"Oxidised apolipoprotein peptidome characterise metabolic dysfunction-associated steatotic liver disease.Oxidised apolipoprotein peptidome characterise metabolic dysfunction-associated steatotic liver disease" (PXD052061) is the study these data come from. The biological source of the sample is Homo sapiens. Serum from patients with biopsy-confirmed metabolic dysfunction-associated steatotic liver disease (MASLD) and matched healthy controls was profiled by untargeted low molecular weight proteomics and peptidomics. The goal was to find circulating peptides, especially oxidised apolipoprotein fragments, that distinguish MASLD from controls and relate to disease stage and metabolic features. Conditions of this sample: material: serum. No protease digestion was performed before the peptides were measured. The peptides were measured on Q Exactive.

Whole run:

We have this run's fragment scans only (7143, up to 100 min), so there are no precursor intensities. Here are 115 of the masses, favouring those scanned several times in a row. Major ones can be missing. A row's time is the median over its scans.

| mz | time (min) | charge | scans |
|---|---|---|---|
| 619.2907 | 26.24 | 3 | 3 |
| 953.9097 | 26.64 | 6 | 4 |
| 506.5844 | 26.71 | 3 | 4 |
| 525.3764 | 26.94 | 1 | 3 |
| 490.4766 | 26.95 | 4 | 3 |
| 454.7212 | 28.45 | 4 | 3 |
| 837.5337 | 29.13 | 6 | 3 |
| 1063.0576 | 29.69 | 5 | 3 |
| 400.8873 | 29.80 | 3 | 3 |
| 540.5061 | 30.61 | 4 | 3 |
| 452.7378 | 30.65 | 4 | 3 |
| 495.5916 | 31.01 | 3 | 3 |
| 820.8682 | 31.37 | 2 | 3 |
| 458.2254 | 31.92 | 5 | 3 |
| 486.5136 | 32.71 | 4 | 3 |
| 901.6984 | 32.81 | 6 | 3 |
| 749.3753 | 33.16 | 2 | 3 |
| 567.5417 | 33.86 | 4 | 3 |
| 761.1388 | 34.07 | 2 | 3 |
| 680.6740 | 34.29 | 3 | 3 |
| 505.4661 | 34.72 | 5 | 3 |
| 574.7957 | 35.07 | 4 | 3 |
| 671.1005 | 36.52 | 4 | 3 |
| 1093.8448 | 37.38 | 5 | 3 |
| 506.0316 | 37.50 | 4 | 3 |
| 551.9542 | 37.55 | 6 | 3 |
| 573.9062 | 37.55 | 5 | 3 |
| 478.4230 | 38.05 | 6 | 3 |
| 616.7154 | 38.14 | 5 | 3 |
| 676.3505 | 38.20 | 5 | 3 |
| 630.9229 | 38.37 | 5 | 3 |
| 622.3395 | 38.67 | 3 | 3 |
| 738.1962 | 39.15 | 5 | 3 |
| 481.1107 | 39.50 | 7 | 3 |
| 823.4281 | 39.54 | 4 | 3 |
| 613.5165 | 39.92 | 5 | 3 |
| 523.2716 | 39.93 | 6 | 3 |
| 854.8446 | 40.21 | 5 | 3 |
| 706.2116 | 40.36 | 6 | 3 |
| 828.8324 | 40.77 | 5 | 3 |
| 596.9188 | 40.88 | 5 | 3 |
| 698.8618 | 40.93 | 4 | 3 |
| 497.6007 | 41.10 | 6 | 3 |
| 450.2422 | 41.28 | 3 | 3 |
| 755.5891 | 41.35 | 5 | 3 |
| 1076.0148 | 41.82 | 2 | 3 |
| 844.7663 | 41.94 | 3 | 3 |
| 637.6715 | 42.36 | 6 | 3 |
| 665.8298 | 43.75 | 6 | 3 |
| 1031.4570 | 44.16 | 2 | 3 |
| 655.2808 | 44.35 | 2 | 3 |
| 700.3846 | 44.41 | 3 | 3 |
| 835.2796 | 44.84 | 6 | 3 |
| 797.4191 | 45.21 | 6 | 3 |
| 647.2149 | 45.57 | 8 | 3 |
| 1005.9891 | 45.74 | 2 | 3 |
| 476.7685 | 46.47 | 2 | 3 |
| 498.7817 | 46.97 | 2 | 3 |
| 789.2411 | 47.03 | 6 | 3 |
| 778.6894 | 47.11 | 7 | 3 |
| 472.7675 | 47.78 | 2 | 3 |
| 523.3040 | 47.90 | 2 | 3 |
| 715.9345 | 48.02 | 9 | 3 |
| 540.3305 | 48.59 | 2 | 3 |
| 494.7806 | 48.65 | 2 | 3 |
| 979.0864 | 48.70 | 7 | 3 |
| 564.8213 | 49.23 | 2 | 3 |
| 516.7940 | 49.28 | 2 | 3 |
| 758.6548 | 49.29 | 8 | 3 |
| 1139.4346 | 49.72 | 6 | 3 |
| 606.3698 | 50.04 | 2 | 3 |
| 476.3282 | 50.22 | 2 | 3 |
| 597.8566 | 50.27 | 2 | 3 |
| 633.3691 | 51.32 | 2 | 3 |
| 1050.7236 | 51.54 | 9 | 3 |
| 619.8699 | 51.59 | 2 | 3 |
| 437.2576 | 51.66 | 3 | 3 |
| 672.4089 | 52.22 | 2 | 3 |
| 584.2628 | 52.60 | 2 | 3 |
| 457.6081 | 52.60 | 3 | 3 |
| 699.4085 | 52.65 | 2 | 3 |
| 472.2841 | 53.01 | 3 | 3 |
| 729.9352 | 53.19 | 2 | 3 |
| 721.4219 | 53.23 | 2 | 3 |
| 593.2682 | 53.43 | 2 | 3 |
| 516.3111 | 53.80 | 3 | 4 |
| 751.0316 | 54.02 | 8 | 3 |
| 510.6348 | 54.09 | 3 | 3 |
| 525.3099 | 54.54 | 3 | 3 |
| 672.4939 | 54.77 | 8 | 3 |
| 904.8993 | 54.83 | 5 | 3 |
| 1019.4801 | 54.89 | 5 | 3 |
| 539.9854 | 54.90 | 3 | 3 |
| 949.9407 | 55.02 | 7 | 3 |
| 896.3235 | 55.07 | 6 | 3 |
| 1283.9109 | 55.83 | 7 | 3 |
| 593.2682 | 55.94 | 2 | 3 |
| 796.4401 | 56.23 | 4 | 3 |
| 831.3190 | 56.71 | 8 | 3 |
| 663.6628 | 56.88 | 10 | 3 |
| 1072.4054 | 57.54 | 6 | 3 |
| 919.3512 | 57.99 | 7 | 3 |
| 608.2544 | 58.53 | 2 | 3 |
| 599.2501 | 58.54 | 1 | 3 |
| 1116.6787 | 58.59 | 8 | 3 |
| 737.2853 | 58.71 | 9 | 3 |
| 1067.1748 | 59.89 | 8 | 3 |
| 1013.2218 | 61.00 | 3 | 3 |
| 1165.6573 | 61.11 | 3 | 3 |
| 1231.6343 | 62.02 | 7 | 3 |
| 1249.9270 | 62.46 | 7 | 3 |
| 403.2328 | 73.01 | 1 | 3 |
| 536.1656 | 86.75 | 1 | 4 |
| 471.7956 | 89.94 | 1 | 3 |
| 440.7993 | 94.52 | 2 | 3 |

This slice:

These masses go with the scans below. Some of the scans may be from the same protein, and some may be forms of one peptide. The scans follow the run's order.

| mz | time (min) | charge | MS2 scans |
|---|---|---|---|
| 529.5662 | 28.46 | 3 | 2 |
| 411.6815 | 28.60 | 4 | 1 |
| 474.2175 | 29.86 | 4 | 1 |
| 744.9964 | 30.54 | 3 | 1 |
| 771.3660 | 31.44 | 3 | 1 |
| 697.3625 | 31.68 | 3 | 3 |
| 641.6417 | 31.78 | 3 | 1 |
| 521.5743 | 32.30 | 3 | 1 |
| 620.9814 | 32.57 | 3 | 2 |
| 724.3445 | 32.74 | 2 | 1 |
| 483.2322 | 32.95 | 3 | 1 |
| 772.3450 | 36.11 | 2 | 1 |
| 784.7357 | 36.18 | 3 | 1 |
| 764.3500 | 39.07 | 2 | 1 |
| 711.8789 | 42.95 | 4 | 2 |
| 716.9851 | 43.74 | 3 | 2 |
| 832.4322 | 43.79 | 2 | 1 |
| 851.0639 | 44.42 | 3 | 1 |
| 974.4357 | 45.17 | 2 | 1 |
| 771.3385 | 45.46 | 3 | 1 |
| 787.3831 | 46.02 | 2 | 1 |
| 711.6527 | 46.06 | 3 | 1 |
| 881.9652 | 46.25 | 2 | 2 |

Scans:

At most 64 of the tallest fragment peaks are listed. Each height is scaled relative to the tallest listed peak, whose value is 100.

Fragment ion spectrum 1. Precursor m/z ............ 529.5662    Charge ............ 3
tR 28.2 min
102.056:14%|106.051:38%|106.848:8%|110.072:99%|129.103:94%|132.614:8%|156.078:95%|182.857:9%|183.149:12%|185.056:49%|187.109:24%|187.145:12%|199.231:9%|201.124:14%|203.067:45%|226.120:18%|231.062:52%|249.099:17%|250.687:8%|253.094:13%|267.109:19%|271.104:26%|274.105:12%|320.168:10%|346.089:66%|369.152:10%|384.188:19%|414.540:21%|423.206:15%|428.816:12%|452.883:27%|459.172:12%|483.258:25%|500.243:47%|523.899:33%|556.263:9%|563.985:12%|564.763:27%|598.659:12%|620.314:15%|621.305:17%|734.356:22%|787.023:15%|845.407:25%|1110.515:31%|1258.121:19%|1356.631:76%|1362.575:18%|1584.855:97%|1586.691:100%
Ranking:
* DDDLEHQGGHVLDH - almost certain, 99%
Protein: Kininogen-1 (KNG1, P01042)
Fragment ions: {"1586.691": "precursor", "110.072": "Imm-H", "156.078": "y1", "1356.631": "y12", "346.089": "b3", "231.062": "b2", "500.243": "y9(2+)", "203.067": "a2", "1110.515": "y10-H2O", "452.883": "y12(3+)", "564.763": "y10(2+)", "271.104": "y2", "483.258": "y4", "734.356": "y7", "414.540": "y11(3+)", "384.188": "y3", "267.109": "int EH", "249.099": "int EH-H2O", "621.305": "y11(2+)", "620.314": "y5", "102.056": "Imm-E", "253.094": "y2-H2O", "459.172": "b4"}

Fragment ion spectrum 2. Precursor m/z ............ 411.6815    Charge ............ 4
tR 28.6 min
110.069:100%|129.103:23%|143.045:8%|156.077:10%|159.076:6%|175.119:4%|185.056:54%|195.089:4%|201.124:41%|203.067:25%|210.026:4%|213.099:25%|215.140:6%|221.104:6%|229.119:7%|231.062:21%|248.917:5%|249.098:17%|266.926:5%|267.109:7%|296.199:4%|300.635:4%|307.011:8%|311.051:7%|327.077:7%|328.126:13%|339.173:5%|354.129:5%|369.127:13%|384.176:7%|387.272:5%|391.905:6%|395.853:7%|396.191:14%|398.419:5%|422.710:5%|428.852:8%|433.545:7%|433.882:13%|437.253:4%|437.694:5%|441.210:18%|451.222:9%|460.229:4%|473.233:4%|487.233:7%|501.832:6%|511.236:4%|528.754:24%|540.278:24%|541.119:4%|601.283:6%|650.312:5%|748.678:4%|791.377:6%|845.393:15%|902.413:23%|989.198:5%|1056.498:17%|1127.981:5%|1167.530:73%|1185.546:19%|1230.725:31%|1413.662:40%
Compared with scan 1, this peptide measures about 57.02 Da heavier. Recurring here: that scan's b2. Moved by the same mass: scan 1's y1 to 213.099 (y2 here), y2 to 328.126 (y3 here), y3 to 441.210 (y4 here), y4 to 540.278 (y5 here), y7 to 791.377 (y8 here).
Ranking:
* DDDLEHQGGHVLDHG - almost certain, 99%
Protein: Kininogen-1 (KNG1, P01042)
Fragment ions: {"110.069": "Imm-H", "1167.530": "y11-H2O", "201.124": "int DL-CO", "1413.662": "y13", "203.067": "a2", "213.099": "y2", "540.278": "y5", "528.754": "y10(2+)", "902.413": "y9-NH3", "231.062": "b2", "1185.546": "y11", "441.210": "y4", "249.098": "int EH-H2O", "1056.498": "y10", "396.191": "y8(2+)", "328.126": "y3", "451.222": "y9-H2O(2+)", "267.109": "int EH", "395.853": "y11(3+)", "433.545": "y12(3+)", "229.119": "int DL", "791.377": "y8", "221.104": "y4(2+)", "339.173": "y6(2+)", "460.229": "y9(2+)", "195.089": "y2-H2O"}

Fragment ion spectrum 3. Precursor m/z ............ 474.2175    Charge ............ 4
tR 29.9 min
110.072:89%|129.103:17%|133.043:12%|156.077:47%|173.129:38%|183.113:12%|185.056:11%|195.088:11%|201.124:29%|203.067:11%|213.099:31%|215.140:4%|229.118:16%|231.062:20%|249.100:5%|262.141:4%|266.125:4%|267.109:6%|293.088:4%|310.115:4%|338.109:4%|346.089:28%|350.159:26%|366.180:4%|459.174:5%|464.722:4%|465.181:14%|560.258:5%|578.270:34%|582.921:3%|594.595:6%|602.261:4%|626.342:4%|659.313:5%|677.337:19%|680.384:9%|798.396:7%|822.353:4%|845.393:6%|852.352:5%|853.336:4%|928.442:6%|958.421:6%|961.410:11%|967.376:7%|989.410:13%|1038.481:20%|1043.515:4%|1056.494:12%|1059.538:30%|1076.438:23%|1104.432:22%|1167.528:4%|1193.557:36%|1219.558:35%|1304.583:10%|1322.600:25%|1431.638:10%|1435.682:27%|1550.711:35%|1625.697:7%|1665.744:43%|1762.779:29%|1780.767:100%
Ranking:
* LDDDLEHQGGHVLDHGH - almost certain, 99%
Protein: Kininogen-1 (KNG1, P01042)
Fragment ions: {"1780.767": "y16", "110.072": "Imm-H", "156.077": "y1", "1665.744": "y15", "1193.557": "y11", "1550.711": "y14", "578.270": "y5", "213.099": "y2", "201.124": "a2", "346.089": "int DDD", "1435.682": "y13", "350.159": "y3", "1322.600": "y12", "1038.481": "y10-H2O", "231.062": "int DD", "677.337": "y6", "229.118": "b2", "465.181": "y4", "1056.494": "y10", "195.088": "y2-H2O", "203.067": "int DD-CO", "1304.583": "y12-H2O", "267.109": "int EH", "928.442": "y9", "249.100": "int EH-H2O", "560.258": "y5-H2O", "459.174": "b4", "366.180": "int LDH", "310.115": "int DHG", "464.722": "y9(2+)", "266.125": "int HQ"}

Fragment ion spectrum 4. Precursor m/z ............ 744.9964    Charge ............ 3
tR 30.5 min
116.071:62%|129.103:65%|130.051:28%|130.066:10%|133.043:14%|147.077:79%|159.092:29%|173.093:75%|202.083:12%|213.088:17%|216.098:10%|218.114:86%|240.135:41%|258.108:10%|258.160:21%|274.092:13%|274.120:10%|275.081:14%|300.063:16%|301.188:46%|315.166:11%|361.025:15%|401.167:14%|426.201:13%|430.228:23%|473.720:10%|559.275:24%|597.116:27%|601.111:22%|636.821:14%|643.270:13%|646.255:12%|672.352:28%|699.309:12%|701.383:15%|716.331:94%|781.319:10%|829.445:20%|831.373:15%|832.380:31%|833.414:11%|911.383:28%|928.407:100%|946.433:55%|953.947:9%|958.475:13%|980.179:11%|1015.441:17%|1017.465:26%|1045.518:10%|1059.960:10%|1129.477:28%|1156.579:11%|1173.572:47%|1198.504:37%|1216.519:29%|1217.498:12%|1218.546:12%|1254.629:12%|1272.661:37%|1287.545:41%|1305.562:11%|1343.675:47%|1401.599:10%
Ranking:
* WVRC[Carbamidomethyl]NPDSNSANC[Carbamidomethyl]LEEKGP - almost certain, 99%
Protein: Serglycin (SRGN, P10124)
Fragment ions: {"928.407": "b7", "716.331": "b5", "173.093": "y2", "116.071": "y1", "946.433": "y8", "301.188": "y3", "1287.545": "b11", "1198.504": "b10-H2O", "832.380": "y7", "159.092": "Imm-W", "1216.519": "b10", "672.352": "y6", "911.383": "b7-NH3", "1129.477": "b9", "1017.465": "y9", "559.275": "y5", "430.228": "y4", "258.160": "a2", "1015.441": "b8", "213.088": "int PD", "133.043": "Imm-C(cam)", "275.081": "int C[Carbamidomethyl]N", "202.083": "int SN", "699.309": "b5-NH3", "1218.546": "y11", "1305.562": "y12", "315.166": "int EKG", "274.120": "int C[Carbamidomethyl]L", "781.319": "b13(2+)", "473.720": "y8(2+)", "1401.599": "b12"}

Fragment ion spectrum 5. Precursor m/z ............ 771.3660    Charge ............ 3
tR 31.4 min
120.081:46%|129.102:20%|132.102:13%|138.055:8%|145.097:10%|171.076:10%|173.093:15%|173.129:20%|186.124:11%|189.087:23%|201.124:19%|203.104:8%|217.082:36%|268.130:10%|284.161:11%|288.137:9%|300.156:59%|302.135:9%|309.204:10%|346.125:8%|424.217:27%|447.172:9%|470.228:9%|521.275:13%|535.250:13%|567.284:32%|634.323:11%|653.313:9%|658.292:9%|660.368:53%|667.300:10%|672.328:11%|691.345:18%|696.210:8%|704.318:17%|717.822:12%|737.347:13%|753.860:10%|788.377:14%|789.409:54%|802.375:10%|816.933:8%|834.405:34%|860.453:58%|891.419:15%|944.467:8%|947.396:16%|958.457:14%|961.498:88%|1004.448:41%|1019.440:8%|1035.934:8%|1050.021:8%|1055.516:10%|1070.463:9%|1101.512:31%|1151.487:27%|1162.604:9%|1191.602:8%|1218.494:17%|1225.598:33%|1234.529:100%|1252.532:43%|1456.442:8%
Ranking:
* SEETKENEGFTVTAEGKGQGTL - almost certain, 99%
Protein: Complement C3 (C3, P01024)
Fragment ions: {"1234.529": "b11-H2O", "961.498": "y10", "860.453": "y9", "789.409": "y8", "660.368": "y7", "120.081": "Imm-F", "1252.532": "b11", "217.082": "b2", "1151.487": "b10", "189.087": "a2", "173.129": "int TV-CO", "201.124": "int TV", "947.396": "b8", "173.093": "int TA", "132.102": "y1", "717.822": "b13-H2O(2+)", "186.124": "int GK", "667.300": "b12-H2O(2+)", "145.097": "int TA-CO", "447.172": "b4", "302.135": "int TAE", "288.137": "b5(2+)", "944.467": "y10-NH3", "346.125": "b3"}

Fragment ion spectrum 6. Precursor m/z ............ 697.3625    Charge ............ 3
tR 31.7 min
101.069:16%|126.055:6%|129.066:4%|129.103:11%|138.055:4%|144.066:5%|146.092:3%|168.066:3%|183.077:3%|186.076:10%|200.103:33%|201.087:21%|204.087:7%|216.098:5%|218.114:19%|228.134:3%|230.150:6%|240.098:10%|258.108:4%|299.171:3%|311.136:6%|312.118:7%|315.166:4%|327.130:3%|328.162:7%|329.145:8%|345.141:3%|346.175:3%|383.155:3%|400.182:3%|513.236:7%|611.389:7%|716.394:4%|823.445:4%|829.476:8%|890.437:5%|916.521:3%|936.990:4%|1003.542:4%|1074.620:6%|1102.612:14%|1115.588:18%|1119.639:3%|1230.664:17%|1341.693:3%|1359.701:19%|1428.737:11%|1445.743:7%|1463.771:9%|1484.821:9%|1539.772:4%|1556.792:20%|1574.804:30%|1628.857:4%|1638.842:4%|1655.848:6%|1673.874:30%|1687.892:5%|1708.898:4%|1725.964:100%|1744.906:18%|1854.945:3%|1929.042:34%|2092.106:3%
Ranking:
* TKTAKDALSSVQESQVAQQA - almost certain, 99%
Protein: Apolipoprotein C-III (APOC3, P02656)
Fragment ions: {"200.103": "y2-H2O", "1673.874": "b16", "1574.804": "b15", "201.087": "y2-NH3", "1556.792": "b15-H2O", "1359.701": "b13", "218.114": "y2", "1744.906": "b17", "1230.664": "b12", "1102.612": "b11", "1428.737": "b14-H2O", "829.476": "b8", "329.145": "y3-NH3", "328.162": "y3-H2O", "230.150": "b2", "1074.620": "a11", "1655.848": "b16-H2O", "936.990": "b18(2+)", "716.394": "b7", "1003.542": "b10", "315.166": "int AKD", "400.182": "y4-NH3", "299.171": "int QVA", "346.175": "y3", "345.141": "int QES", "1341.693": "b13-H2O", "327.130": "int QES-H2O", "1854.945": "b18-H2O", "916.521": "b9"}

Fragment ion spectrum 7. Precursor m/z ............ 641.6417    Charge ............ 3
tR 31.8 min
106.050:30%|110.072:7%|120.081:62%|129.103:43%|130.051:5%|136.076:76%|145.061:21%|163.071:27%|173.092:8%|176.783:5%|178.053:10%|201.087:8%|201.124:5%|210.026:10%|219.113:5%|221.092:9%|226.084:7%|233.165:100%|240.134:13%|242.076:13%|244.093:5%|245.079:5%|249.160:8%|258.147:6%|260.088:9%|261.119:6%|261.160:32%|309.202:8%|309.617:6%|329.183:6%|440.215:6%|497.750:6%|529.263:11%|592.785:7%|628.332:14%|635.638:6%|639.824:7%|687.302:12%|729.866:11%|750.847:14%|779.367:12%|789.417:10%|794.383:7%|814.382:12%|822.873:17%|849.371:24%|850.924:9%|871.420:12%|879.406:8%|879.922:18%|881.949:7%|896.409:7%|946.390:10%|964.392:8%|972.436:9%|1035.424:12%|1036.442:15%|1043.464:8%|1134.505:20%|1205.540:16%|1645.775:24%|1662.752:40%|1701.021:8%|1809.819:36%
Ranking:
* LFAEEKAVADTRDQADGS - almost certain, 99%
Protein: Polymeric immunoglobulin receptor (PIGR, P01833)
Fragment ions: {"233.165": "a2", "120.081": "Imm-F", "1662.752": "y16", "1809.819": "y17", "261.160": "b2", "106.050": "y1", "163.071": "y2", "849.371": "y8", "145.061": "y2-H2O", "1134.505": "y11", "822.873": "y16-H2O(2+)", "1205.540": "y12", "240.134": "int EK-H2O", "1035.424": "y10", "779.367": "b14-NH3(2+)", "529.263": "b10-NH3(2+)", "789.417": "b7", "946.390": "y9-H2O", "260.088": "y3-H2O", "201.087": "int AE", "964.392": "y9", "173.092": "int AE-CO", "896.409": "y17-H2O(2+)", "329.183": "int EKA", "258.147": "int EK", "635.638": "precursor-H2O(3+)", "244.093": "int DQ", "219.113": "int FA"}

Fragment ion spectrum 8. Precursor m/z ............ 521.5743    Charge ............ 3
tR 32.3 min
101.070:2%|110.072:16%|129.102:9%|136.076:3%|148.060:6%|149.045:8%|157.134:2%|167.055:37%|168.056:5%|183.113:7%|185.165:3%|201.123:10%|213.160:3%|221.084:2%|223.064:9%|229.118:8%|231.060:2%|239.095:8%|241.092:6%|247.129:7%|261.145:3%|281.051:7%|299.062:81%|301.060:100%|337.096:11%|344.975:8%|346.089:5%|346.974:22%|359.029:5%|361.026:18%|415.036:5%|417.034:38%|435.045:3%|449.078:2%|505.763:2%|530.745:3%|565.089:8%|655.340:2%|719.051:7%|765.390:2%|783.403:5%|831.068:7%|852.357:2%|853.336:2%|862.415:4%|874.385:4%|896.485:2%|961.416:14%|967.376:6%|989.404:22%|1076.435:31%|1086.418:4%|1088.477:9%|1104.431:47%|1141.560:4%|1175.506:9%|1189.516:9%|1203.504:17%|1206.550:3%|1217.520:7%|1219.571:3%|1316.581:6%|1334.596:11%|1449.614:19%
Against scan 3, the neutral mass is about 331.14 Da lighter. Recurring here: scan 3's b2. Shifted by that mass: that scan's y5 to 247.129 (y2 here), y11 to 862.415 (y8 here), y14 to 1219.571 (y11 here), y15 to 1334.596 (y12 here), y16 to 1449.614 (y13 here).
Ranking:
* LDDDLEHQGGHVLD - highly likely, 90%
Protein: Kininogen-1 (KNG1, P01042)
Fragment ions: {"1449.614": "y13", "110.072": "Imm-H", "1334.596": "y12", "201.123": "a2", "1189.516": "a11", "229.118": "b2", "247.129": "y2", "1217.520": "b11", "1316.581": "b12", "862.415": "y8", "1219.571": "y11", "101.070": "Imm-Q"}

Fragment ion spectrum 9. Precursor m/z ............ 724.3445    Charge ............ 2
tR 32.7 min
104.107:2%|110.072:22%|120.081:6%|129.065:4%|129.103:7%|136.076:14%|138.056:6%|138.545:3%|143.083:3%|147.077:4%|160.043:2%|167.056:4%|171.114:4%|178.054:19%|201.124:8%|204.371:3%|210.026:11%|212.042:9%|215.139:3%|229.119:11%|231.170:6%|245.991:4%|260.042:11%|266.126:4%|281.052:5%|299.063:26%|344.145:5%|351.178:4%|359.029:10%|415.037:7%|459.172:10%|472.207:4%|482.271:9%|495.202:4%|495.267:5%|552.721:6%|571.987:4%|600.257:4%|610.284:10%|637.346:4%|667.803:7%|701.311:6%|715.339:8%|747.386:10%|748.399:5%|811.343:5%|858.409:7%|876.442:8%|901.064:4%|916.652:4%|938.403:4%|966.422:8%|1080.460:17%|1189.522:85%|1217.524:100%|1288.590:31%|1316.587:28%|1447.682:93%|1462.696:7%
Compared with scan 8, this peptide measures about 115.03 Da lighter. Recurring here: scan 8's b2, b11 and b12. Shifted by that mass: scan 8's y8 to 747.386 (y7 here).
Ranking:
* LDDDLEHQGGHVL - almost certain, 99%
Protein: Kininogen-1 (KNG1, P01042)
Fragment ions: {"1217.524": "b11", "1447.682": "precursor", "1189.522": "a11", "1288.590": "a12", "1316.587": "b12", "110.072": "Imm-H", "1080.460": "b10", "229.119": "b2", "610.284": "y11(2+)", "747.386": "y7", "459.172": "b4", "482.271": "y5", "201.124": "a2", "876.442": "y8", "715.339": "precursor-H2O(2+)", "966.422": "b8", "858.409": "y8-H2O", "667.803": "y12(2+)", "231.170": "y2", "701.311": "b6", "344.145": "b3", "495.267": "y9(2+)", "351.178": "int GGHV", "600.257": "b11-H2O(2+)", "266.126": "int HQ"}

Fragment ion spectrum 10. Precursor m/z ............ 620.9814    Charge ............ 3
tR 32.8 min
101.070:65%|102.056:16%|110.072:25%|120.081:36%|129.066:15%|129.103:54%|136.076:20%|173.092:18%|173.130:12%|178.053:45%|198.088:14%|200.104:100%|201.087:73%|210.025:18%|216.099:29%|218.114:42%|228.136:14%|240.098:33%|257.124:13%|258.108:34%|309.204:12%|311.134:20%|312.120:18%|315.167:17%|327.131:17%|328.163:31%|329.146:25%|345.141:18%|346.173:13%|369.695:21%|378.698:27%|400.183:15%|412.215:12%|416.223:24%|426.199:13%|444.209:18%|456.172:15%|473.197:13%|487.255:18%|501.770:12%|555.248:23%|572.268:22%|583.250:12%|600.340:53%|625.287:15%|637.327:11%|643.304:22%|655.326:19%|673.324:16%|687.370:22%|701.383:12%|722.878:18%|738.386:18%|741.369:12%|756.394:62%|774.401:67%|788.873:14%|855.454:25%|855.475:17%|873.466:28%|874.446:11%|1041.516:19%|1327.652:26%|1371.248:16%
Compared with scan 6, this peptide measures about 229.14 Da lighter. Shared peaks include that scan's y2 and y3. Shifted by that mass: scan 6's b7 to 487.255 (b5 here), b8 to 600.340 (b6 here), b9 to 687.370 (b7 here), b10 to 774.401 (b8 here), b11 to 873.466 (b9 here).
Ranking:
* TAKDALSSVQESQVAQQA - almost certain, 99%
Protein: Apolipoprotein C-III (APOC3, P02656)
Fragment ions: {"200.104": "y2-H2O", "201.087": "y2-NH3", "774.401": "b8", "101.070": "Imm-Q", "756.394": "b8-H2O", "600.340": "b6", "218.114": "y2", "328.163": "y3-H2O", "873.466": "b9", "378.698": "b8-H2O(2+)", "1327.652": "b13-H2O", "855.454": "b9-H2O", "329.146": "y3-NH3", "687.370": "b7", "722.878": "b14(2+)", "345.141": "int QES", "173.092": "b2", "444.209": "int SVQE", "487.255": "b5", "315.167": "int AKD", "327.131": "int QES-H2O", "102.056": "Imm-E", "673.324": "b13(2+)", "400.183": "y4-NH3", "346.173": "y3", "473.197": "int QESQ"}

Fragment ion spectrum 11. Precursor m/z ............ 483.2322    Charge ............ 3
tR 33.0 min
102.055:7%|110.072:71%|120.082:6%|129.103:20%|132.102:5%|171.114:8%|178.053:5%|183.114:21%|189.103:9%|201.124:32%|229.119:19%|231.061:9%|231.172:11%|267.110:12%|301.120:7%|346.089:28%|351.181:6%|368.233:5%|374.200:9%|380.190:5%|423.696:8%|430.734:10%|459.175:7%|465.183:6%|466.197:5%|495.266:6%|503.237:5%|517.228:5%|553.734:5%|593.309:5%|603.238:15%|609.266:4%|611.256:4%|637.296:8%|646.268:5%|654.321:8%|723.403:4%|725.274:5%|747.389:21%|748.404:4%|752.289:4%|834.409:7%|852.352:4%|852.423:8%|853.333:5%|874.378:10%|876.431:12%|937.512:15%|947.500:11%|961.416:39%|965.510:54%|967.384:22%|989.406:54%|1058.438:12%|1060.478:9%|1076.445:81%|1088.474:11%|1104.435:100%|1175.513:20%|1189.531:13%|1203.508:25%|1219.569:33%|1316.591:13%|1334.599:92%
Same neutral mass as scan 9, in a different charge state and at about the same time. Recurring here: scan 9's b2, b4, b12, y2, y7, y8 and y9(2+).
Ranking:
* LDDDLEHQGGHVL - almost certain, 99%
Protein: Kininogen-1 (KNG1, P01042)
Fragment ions: {"1334.599": "y12", "110.072": "Imm-H", "1219.569": "y11", "201.124": "a2", "346.089": "int DDD", "747.389": "y7", "229.119": "b2", "1316.591": "b12", "876.431": "y8", "231.172": "y2", "374.200": "y7(2+)", "102.055": "Imm-E", "459.175": "b4", "495.266": "y9(2+)", "351.181": "int GGHV", "593.309": "y6-NH3", "368.233": "y3", "132.102": "y1", "609.266": "b11(2+)"}

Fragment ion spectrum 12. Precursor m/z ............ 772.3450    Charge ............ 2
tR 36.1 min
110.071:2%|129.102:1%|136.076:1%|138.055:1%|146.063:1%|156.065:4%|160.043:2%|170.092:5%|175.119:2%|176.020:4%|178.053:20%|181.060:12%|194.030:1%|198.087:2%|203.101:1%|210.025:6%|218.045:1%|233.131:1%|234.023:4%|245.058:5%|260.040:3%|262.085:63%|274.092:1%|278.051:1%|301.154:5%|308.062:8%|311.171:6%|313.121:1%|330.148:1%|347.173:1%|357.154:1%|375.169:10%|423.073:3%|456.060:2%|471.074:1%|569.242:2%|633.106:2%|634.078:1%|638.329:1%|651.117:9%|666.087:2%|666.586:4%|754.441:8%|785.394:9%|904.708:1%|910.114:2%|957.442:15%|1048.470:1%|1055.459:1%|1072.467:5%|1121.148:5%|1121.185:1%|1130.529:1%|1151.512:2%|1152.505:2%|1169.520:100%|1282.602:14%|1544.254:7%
Ranking:
* NM[Oxidation]IPDGDFNSYVR - almost certain, 99%
Protein: Complement C4-A (C4A, P0C0L4) (or a close relative)
Fragment ions: {"1169.520": "y10", "262.085": "b2", "957.442": "y8", "1282.602": "y11", "375.169": "b3", "785.394": "y6", "311.171": "b3-CH4SO", "1072.467": "y9", "245.058": "b2-NH3", "569.242": "b5-H2O", "198.087": "b2-CH4SO", "175.119": "y1", "1152.505": "y10-H2O isotope", "1151.512": "y10-H2O", "136.076": "Imm-Y", "347.173": "a3", "638.329": "y5", "357.154": "b3-H2O"}

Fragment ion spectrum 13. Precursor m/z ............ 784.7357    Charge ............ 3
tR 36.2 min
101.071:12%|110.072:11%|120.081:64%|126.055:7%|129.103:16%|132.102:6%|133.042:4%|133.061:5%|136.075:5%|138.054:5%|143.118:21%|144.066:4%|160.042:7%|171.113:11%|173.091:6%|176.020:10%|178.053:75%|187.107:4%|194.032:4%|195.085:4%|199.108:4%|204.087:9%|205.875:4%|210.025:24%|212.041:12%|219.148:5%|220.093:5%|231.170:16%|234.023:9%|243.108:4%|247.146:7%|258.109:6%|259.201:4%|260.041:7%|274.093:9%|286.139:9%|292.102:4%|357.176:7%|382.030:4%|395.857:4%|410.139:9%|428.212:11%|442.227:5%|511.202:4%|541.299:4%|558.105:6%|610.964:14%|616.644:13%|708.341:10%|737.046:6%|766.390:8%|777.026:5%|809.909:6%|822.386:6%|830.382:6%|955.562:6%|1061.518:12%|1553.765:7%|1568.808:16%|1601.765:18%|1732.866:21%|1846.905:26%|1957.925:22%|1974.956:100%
Ranking:
* AVDAALKKYNSQNQSNNQFVL - almost certain, 99%
Protein: Kininogen-1 (KNG1, P01042)
Fragment ions: {"1974.956": "b18", "120.081": "Imm-F", "1846.905": "b17", "1957.925": "b18-NH3", "143.118": "a2", "1732.866": "b16", "231.170": "y2", "1061.518": "b19(2+)", "101.071": "Imm-Q", "171.113": "b2", "428.212": "b5", "286.139": "b3", "766.390": "b14(2+)", "357.176": "b4", "247.146": "int FV", "258.109": "int DAA", "132.102": "y1", "809.909": "b15(2+)", "136.075": "Imm-Y", "219.148": "int FV-CO", "541.299": "b6", "243.108": "int QN"}

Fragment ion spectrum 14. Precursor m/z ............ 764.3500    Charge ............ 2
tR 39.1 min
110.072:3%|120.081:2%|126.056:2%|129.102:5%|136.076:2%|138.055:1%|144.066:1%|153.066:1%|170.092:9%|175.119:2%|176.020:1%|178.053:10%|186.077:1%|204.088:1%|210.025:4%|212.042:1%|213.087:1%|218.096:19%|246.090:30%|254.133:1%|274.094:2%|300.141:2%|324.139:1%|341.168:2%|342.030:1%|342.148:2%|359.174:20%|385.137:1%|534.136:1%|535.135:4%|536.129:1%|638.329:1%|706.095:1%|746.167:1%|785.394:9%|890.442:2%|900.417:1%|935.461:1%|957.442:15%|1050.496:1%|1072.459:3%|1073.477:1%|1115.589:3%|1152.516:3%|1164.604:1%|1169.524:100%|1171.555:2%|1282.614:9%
Relative to scan 12, this peptide measures about 15.99 Da lighter. The peaks in common include that scan's y1, y5, y6, y8, y9, y10 and y11. Moved by the same mass: scan 12's b2 to 246.090, b3 to 359.174.
Ranking:
* NMIPDGDFNSYVR - almost certain, 99%
Protein: Complement C4-A (C4A, P0C0L4) (or a close relative)
Fragment ions: {"1169.524": "y10", "246.090": "b2", "359.174": "b3", "218.096": "a2", "957.442": "y8", "785.394": "y6", "1282.614": "y11", "1072.459": "y9", "120.081": "Imm-F", "175.119": "y1", "342.148": "b3-NH3", "136.076": "Imm-Y", "341.168": "b3-H2O", "638.329": "y5", "213.087": "int PD", "385.137": "int PDGD", "900.417": "y7"}

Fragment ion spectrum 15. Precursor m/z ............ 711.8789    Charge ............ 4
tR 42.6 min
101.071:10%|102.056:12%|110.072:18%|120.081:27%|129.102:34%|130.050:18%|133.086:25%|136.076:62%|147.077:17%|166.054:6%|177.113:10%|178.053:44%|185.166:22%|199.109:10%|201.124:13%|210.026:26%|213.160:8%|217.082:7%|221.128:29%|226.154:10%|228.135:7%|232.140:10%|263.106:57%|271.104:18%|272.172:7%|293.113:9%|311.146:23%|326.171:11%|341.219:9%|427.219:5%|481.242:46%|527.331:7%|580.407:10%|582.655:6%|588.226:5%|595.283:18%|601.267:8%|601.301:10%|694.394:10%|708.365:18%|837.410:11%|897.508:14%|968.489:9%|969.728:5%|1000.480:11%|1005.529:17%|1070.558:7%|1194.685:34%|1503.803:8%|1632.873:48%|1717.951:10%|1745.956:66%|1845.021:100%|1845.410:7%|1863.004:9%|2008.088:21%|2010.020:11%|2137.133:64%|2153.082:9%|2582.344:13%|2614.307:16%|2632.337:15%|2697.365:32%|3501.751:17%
Ranking:
* VLQIEKEGAIHREELVYELNPLDH - almost certain, 99%
Protein: Complement C4-A (C4A, P0C0L4) (or a close relative)
Fragment ions: {"1845.021": "b16", "1745.956": "b15", "2137.133": "b18", "136.076": "Imm-Y", "1632.873": "b14", "481.242": "y4", "185.166": "a2", "2008.088": "b17", "110.072": "Imm-H", "708.365": "y6", "595.283": "y5", "271.104": "y2", "2614.307": "y22-H2O", "2632.337": "y22", "897.508": "b8", "102.056": "Imm-E", "837.410": "y7", "1000.480": "y8", "326.171": "int PLD", "1717.951": "a15", "101.071": "Imm-Q", "293.113": "int YE", "341.219": "b3", "213.160": "b2", "228.135": "int LN", "582.655": "b15(3+)"}

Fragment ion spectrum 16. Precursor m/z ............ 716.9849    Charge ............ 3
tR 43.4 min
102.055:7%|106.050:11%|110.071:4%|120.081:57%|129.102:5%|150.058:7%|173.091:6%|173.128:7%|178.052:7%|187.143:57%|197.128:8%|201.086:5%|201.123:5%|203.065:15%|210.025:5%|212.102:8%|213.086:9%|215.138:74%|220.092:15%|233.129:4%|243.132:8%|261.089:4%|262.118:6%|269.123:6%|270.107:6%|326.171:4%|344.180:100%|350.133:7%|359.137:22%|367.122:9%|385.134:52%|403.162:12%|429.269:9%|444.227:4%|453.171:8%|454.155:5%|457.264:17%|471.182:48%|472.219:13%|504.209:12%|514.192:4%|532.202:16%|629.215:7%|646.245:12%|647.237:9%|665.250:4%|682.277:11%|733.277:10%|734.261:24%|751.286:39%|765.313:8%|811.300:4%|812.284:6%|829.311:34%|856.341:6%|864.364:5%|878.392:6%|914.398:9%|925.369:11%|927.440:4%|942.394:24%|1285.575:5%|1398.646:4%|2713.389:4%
Ranking:
* TLEIPGNSDPNM[Oxidation]IPDGDFNS - highly likely, 90%
Protein: Complement C4-A (C4A, P0C0L4) (or a close relative)
Fragment ions: {"344.180": "b3", "215.138": "b2", "187.143": "a2", "120.081": "Imm-F", "385.134": "int PDGD", "471.182": "int PGNSD", "751.286": "y7", "734.261": "y7-NH3", "359.137": "int PNM[Oxidation]", "457.264": "b4", "532.202": "int PDGDF", "203.065": "y2-NH3", "220.092": "y2", "472.219": "int PNM[Oxidation]I", "646.245": "int PDGDFN", "106.050": "y1", "733.277": "y7-H2O", "429.269": "a4", "213.086": "int DP", "243.132": "int LE", "212.102": "int PN", "197.128": "b2-H2O", "102.055": "Imm-E", "350.133": "y3-NH3", "262.118": "int FN", "270.107": "int PDG", "269.123": "int PGN", "1285.575": "b12", "864.364": "y8", "326.171": "b3-H2O", "927.440": "b9", "1398.646": "b13"}

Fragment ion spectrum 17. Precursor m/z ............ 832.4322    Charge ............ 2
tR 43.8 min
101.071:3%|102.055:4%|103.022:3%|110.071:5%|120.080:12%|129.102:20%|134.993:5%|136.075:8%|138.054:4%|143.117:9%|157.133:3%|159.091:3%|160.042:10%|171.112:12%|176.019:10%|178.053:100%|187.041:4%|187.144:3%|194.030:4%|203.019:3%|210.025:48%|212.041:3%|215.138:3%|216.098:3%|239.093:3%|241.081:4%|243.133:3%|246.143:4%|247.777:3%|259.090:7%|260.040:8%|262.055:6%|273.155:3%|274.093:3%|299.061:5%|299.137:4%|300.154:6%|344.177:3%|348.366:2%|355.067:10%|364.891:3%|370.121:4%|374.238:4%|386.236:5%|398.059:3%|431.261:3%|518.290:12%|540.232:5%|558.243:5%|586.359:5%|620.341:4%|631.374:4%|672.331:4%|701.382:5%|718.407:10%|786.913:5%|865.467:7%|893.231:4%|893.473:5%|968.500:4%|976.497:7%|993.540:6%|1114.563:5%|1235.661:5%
Ranking:
* GLEEELQFSLGSKIN - almost certain, 99%
Protein: Complement C4-A (C4A, P0C0L4) (or a close relative)
Fragment ions: {"518.290": "y5", "171.112": "b2", "120.080": "Imm-F", "718.407": "y7", "143.117": "a2", "865.467": "y8", "976.497": "y9-NH3", "300.154": "b3", "993.540": "y9", "701.382": "y7-NH3", "558.243": "b5", "1235.661": "y11", "540.232": "b5-H2O", "386.236": "int LGSK", "374.238": "y3", "631.374": "y6", "102.055": "Imm-E", "246.143": "y2", "101.071": "Imm-Q", "273.155": "int GSK"}

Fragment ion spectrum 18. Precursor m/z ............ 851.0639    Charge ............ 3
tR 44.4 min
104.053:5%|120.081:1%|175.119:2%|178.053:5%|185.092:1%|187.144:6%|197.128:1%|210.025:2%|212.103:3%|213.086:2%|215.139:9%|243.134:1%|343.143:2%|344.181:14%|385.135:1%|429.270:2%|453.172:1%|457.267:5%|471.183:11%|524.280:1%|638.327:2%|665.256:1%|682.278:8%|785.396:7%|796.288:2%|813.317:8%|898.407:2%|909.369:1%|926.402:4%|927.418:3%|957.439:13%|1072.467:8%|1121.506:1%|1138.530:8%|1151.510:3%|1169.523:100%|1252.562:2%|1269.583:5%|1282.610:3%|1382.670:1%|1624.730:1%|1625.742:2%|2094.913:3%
Relative to scan 14, the neutral mass is about 1023.48 Da heavier. Shared peaks include that scan's y1, y5, y6, y8, y9, y10 and y11. Shifted by that mass: that scan's b2 to 1269.583 (b12 here), b3 to 1382.670 (b13 here).
Ranking:
* TLEIPGNSDPNMIPDGDFNSYVR - almost certain, 99%
Protein: Complement C4-A (C4A, P0C0L4) (or a close relative)
Fragment ions: {"1169.523": "y10", "344.181": "b3", "957.439": "y8", "471.183": "int PGNSD", "215.139": "b2", "1138.530": "b11", "1072.467": "y9", "785.396": "y6", "187.144": "a2", "1269.583": "b12", "104.053": "Imm-M", "457.267": "b4", "1282.610": "y11", "212.103": "int PN", "1151.510": "y10-H2O", "2094.913": "y19", "429.270": "a4", "638.327": "y5", "213.086": "int DP", "343.143": "int PNM", "1625.742": "y14 isotope", "1252.562": "b12-NH3", "175.119": "y1", "1121.506": "b11-NH3", "1382.670": "b13", "385.135": "int PDGD", "524.280": "y4", "243.134": "int LE", "120.081": "Imm-F", "185.092": "int DP-CO", "1624.730": "y14", "197.128": "b2-H2O"}

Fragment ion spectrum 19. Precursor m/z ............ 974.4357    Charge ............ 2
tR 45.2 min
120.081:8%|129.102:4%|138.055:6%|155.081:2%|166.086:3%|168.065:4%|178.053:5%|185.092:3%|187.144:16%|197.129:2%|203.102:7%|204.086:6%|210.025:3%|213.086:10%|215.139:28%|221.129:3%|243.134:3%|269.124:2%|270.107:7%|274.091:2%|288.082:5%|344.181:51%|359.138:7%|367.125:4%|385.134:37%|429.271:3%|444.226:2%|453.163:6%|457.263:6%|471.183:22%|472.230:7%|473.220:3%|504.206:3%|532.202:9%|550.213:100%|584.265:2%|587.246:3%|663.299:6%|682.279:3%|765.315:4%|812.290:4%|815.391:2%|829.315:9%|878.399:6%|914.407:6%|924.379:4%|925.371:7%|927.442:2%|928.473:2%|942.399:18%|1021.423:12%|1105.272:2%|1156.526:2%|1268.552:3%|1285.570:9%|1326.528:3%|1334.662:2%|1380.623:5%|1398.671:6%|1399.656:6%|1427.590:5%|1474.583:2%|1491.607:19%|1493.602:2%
Against scan 16, the neutral mass is about 201.08 Da lighter. Shared peaks include scan 16's b2, b3, b4, b9, b12 and b13. Moved by the same mass: that scan's y7 to 550.213 (y5 here), y8 to 663.299 (y6 here).
Ranking:
* TLEIPGNSDPNM[Oxidation]IPDGDF - almost certain, 99%
Protein: Complement C4-A (C4A, P0C0L4) (or a close relative)
Fragment ions: {"550.213": "y5", "344.181": "b3", "385.134": "int PDGD", "215.139": "b2", "471.183": "int PGNSD", "1491.607": "y14", "187.144": "a2", "1021.423": "y9", "213.086": "int DP", "1285.570": "b12", "532.202": "y5-H2O", "120.081": "Imm-F", "270.107": "int PDG", "359.138": "int PNM[Oxidation]", "663.299": "y6", "457.263": "b4", "1398.671": "b13", "453.163": "y4", "288.082": "int DGD", "1380.623": "b13-H2O", "924.379": "y8", "1268.552": "b12-NH3", "166.086": "y1", "185.092": "int DP-CO", "429.271": "a4", "243.134": "int LE", "197.129": "b2-H2O", "927.442": "b9", "269.124": "int PGN", "155.081": "int PG", "1334.662": "b13-CH4SO", "1474.583": "y14-NH3"}

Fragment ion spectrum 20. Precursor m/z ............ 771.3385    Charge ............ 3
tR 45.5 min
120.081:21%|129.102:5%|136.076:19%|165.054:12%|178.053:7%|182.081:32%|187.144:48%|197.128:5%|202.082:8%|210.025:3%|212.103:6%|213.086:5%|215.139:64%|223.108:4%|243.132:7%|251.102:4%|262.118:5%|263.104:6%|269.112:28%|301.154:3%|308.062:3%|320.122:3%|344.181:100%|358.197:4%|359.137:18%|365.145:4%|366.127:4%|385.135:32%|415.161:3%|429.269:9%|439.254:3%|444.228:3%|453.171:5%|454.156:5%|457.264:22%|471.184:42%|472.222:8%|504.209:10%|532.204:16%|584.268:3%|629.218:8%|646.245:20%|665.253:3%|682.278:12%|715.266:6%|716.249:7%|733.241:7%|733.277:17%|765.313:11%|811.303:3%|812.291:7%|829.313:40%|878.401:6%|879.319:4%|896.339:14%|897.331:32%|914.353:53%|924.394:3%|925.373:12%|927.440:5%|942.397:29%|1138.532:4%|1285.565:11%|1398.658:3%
Compared with scan 16, the neutral mass is about 163.06 Da heavier. The peaks in common include scan 16's b2, b3, b4, b9, b12 and b13. Moved by the same mass: that scan's y1 to 269.112 (y2 here), y7 to 914.353 (y8 here).
Ranking:
* TLEIPGNSDPNM[Oxidation]IPDGDFNSY - highly likely, 90%
Protein: Complement C4-A (C4A, P0C0L4) (or a close relative)
Fragment ions: {"344.181": "b3", "215.139": "b2", "914.353": "y8", "187.144": "a2", "471.184": "int PGNSD", "897.331": "y8-NH3", "182.081": "y1", "385.135": "int PDGD", "269.112": "y2", "457.264": "b4", "120.081": "Imm-F", "646.245": "int PDGDFN", "136.076": "Imm-Y", "359.137": "int PNM[Oxidation]", "532.204": "int PDGDF", "896.339": "y8-H2O", "1285.565": "b12", "429.269": "a4", "202.082": "int NS", "472.222": "int PNM[Oxidation]I", "243.132": "int LE", "212.103": "int PN", "263.104": "int DF", "197.128": "b2-H2O", "927.440": "b9", "262.118": "int FN", "213.086": "int DP", "251.102": "y2-H2O", "365.145": "y3-H2O", "366.127": "y3-NH3", "1138.532": "b11", "320.122": "int GDF", "1398.658": "b13", "439.254": "b4-H2O"}

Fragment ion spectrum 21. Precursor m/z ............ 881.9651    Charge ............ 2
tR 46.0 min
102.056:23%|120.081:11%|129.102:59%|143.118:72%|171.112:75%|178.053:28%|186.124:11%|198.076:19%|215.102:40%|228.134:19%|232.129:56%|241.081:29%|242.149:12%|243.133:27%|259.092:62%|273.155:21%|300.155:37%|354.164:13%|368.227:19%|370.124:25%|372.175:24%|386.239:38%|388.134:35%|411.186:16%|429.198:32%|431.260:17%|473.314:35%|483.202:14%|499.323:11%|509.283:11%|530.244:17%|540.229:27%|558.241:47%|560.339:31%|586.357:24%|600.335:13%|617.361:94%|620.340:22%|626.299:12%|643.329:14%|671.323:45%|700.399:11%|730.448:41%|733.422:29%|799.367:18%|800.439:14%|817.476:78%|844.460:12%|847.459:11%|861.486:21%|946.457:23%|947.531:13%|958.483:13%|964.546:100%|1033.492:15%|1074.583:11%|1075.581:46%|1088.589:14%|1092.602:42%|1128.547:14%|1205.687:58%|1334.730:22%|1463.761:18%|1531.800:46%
Against scan 17, the neutral mass is about 99.07 Da heavier. The peaks in common include scan 17's b2, b3 and b5. Shifted by that mass: that scan's y5 to 617.361 (y6 here), y6 to 730.448 (y7 here), y7 to 817.476 (y8 here), y8 to 964.546 (y9 here), y9 to 1092.602 (y10 here).
Ranking:
* GLEEELQFSLGSKINV - almost certain, 99%
Protein: Complement C4-A (C4A, P0C0L4) (or a close relative)
Fragment ions: {"964.546": "y9", "617.361": "y6", "817.476": "y8", "171.112": "b2", "143.118": "a2", "259.092": "int EE", "1205.687": "y11", "232.129": "y2", "558.241": "b5", "1531.800": "b14", "1075.581": "y10-NH3", "671.323": "b6", "1092.602": "y10", "730.448": "y7", "215.102": "y2-NH3", "386.239": "int LGSK", "300.155": "b3", "388.134": "int EEE", "429.198": "b4", "560.339": "y5", "241.081": "int EE-H2O", "540.229": "b5-H2O", "243.133": "int LE", "370.124": "int EEE-H2O", "372.175": "int LEE", "946.457": "b8", "102.056": "Imm-E", "1334.730": "y12", "273.155": "int GSK", "228.134": "int IN", "1463.761": "y13", "530.244": "a5", "411.186": "b4-H2O", "1033.492": "b9", "643.329": "a6", "1128.547": "b10-H2O", "600.335": "y6-NH3", "354.164": "int LEE-H2O", "242.149": "int LQ", "120.081": "Imm-F"}

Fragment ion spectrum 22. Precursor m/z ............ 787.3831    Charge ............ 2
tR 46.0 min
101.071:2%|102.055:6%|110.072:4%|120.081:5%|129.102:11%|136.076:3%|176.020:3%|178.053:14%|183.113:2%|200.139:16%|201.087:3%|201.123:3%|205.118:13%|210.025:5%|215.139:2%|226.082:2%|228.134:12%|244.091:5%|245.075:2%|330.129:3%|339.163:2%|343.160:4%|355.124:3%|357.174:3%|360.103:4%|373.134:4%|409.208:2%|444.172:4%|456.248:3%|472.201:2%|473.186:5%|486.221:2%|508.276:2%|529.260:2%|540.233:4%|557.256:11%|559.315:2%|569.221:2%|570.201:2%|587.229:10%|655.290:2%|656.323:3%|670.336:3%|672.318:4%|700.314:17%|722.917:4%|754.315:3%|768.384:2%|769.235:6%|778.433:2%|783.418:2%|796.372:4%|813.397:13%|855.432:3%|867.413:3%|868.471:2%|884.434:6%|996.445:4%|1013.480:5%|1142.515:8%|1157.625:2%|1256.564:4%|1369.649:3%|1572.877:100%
Ranking:
* NLDEDIIAEENIVS - almost certain, 99%
Protein: Complement C3 (C3, P01024)
Fragment ions: {"700.314": "b6", "200.139": "a2", "813.397": "b7", "205.118": "y2", "228.134": "b2", "587.229": "b5", "1142.515": "b10", "102.055": "Imm-E", "884.434": "b8", "1013.480": "b9", "473.186": "int LDED", "444.172": "int AEEN", "796.372": "b7-NH3", "672.318": "y6-H2O", "1256.564": "b11", "373.134": "int EEN", "360.103": "int DED", "996.445": "b9-NH3", "343.160": "b3", "867.413": "b8-NH3", "357.174": "int ENI", "330.129": "int AEE", "1369.649": "b12", "355.124": "int EEN-H2O", "456.248": "int ENIV", "569.221": "b5-H2O", "486.221": "int EENI", "472.201": "b4", "339.163": "int ENI-H2O", "570.201": "b5-NH3"}

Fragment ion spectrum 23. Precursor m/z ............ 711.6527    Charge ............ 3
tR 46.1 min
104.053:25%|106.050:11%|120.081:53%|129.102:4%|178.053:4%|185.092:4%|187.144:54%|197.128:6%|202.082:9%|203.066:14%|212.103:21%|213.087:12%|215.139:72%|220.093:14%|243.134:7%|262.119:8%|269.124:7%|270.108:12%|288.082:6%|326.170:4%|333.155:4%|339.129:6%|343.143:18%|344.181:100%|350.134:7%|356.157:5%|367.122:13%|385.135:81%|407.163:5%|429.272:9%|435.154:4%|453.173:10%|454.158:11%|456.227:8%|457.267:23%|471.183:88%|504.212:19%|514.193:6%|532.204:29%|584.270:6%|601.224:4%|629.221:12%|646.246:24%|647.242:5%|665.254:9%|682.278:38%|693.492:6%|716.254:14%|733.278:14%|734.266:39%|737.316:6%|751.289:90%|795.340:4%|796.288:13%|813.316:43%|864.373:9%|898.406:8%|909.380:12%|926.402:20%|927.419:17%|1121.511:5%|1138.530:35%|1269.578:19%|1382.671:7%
Against scan 16, this peptide measures about 16.00 Da lighter. The peaks in common include scan 16's b2, b3, b4, y1, y2, y7 and y8. Moved by the same mass: that scan's b12 to 1269.578, b13 to 1382.671.
Ranking:
* TLEIPGNSDPNMIPDGDFNS - highly likely, 90%
Protein: Complement C4-A (C4A, P0C0L4) (or a close relative)
Fragment ions: {"344.181": "b3", "751.289": "y7", "471.183": "int PGNSD", "385.135": "int PDGD", "215.139": "b2", "187.144": "a2", "120.081": "Imm-F", "734.266": "y7-NH3", "1138.530": "b11", "532.204": "int PDGDF", "104.053": "Imm-M", "646.246": "int PDGDFN", "457.267": "b4", "212.103": "int PN", "1269.578": "b12", "343.143": "int PNM", "733.278": "y7-H2O", "203.066": "y2-NH3", "220.093": "y2", "213.087": "int DP", "270.108": "int PDG", "106.050": "y1", "202.082": "y2-H2O", "864.373": "y8", "429.272": "a4", "456.227": "int PNMI", "262.119": "int FN", "269.124": "int PGN", "350.134": "y3-NH3", "243.134": "int LE", "1382.671": "b13", "197.128": "b2-H2O", "288.082": "int DGD", "1121.511": "b11-NH3", "356.157": "int PGNS", "435.154": "int DGDF", "185.092": "int DP-CO", "326.170": "b3-H2O"}

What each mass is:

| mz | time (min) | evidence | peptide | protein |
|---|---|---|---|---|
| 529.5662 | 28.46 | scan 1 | DDDLEHQGGHVLDH | KNG1 |
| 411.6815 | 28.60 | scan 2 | DDDLEHQGGHVLDHG | KNG1 |
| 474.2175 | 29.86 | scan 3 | LDDDLEHQGGHVLDHGH | KNG1 |
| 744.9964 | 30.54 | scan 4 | WVRC[Carbamidomethyl]NPDSNSANC[Carbamidomethyl]LEEKGP | SRGN |
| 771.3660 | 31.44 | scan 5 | SEETKENEGFTVTAEGKGQGTL | C3 |
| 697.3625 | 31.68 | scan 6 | TKTAKDALSSVQESQVAQQA | APOC3 |
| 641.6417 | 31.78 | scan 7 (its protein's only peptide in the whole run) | LFAEEKAVADTRDQADGS | PIGR (rests on one peptide) |
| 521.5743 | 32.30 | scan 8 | LDDDLEHQGGHVLD | KNG1 |
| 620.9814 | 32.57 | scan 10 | TAKDALSSVQESQVAQQA | APOC3 |
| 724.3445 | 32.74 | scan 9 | LDDDLEHQGGHVL | KNG1 |
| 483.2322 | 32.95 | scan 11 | LDDDLEHQGGHVL | KNG1 |
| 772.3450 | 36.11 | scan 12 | NM[Oxidation]IPDGDFNSYVR | C4A (or a close relative) |
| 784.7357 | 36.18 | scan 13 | AVDAALKKYNSQNQSNNQFVL | KNG1 |
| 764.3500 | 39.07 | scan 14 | NMIPDGDFNSYVR | C4A (or a close relative) |
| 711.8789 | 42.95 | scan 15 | VLQIEKEGAIHREELVYELNPLDH | C4A (or a close relative) |
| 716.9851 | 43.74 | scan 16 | TLEIPGNSDPNM[Oxidation]IPDGDFNS | C4A (or a close relative) |
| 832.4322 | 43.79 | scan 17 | GLEEELQFSLGSKIN | C4A (or a close relative) |
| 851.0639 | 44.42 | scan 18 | TLEIPGNSDPNMIPDGDFNSYVR | C4A (or a close relative) |
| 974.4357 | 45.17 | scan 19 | TLEIPGNSDPNM[Oxidation]IPDGDF | C4A (or a close relative) |
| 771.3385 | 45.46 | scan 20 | TLEIPGNSDPNM[Oxidation]IPDGDFNSY | C4A (or a close relative) |
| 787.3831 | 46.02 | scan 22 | NLDEDIIAEENIVS | C3 |
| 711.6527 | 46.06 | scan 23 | TLEIPGNSDPNMIPDGDFNS | C4A (or a close relative) |
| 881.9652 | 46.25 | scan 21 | GLEEELQFSLGSKINV | C4A (or a close relative) |

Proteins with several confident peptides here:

- Scans 1, 2, 3, 8, 9, 11 and 13: 6 peptides of Kininogen-1 (KNG1, P01042). These scans cover residues 36-56 and 479-495 of its 644 residues.
- Scans 5 and 22: 2 peptides of Complement C3 (C3, P01024). These scans cover residues 750-763 and 1321-1342 of its 1663 residues.
- Scans 6 and 10: 2 peptides of Apolipoprotein C-III (APOC3, P02656). These scans cover residues 40-59 of its 99 residues.
- Scans 12, 14, 15, 16, 17, 18, 19, 20, 21 and 23: 8 peptides of Complement C4-A (C4A, P0C0L4). These scans cover residues 930-953, 957-979 and 1353-1368 of its 1744 residues. Each could also come from a close relative.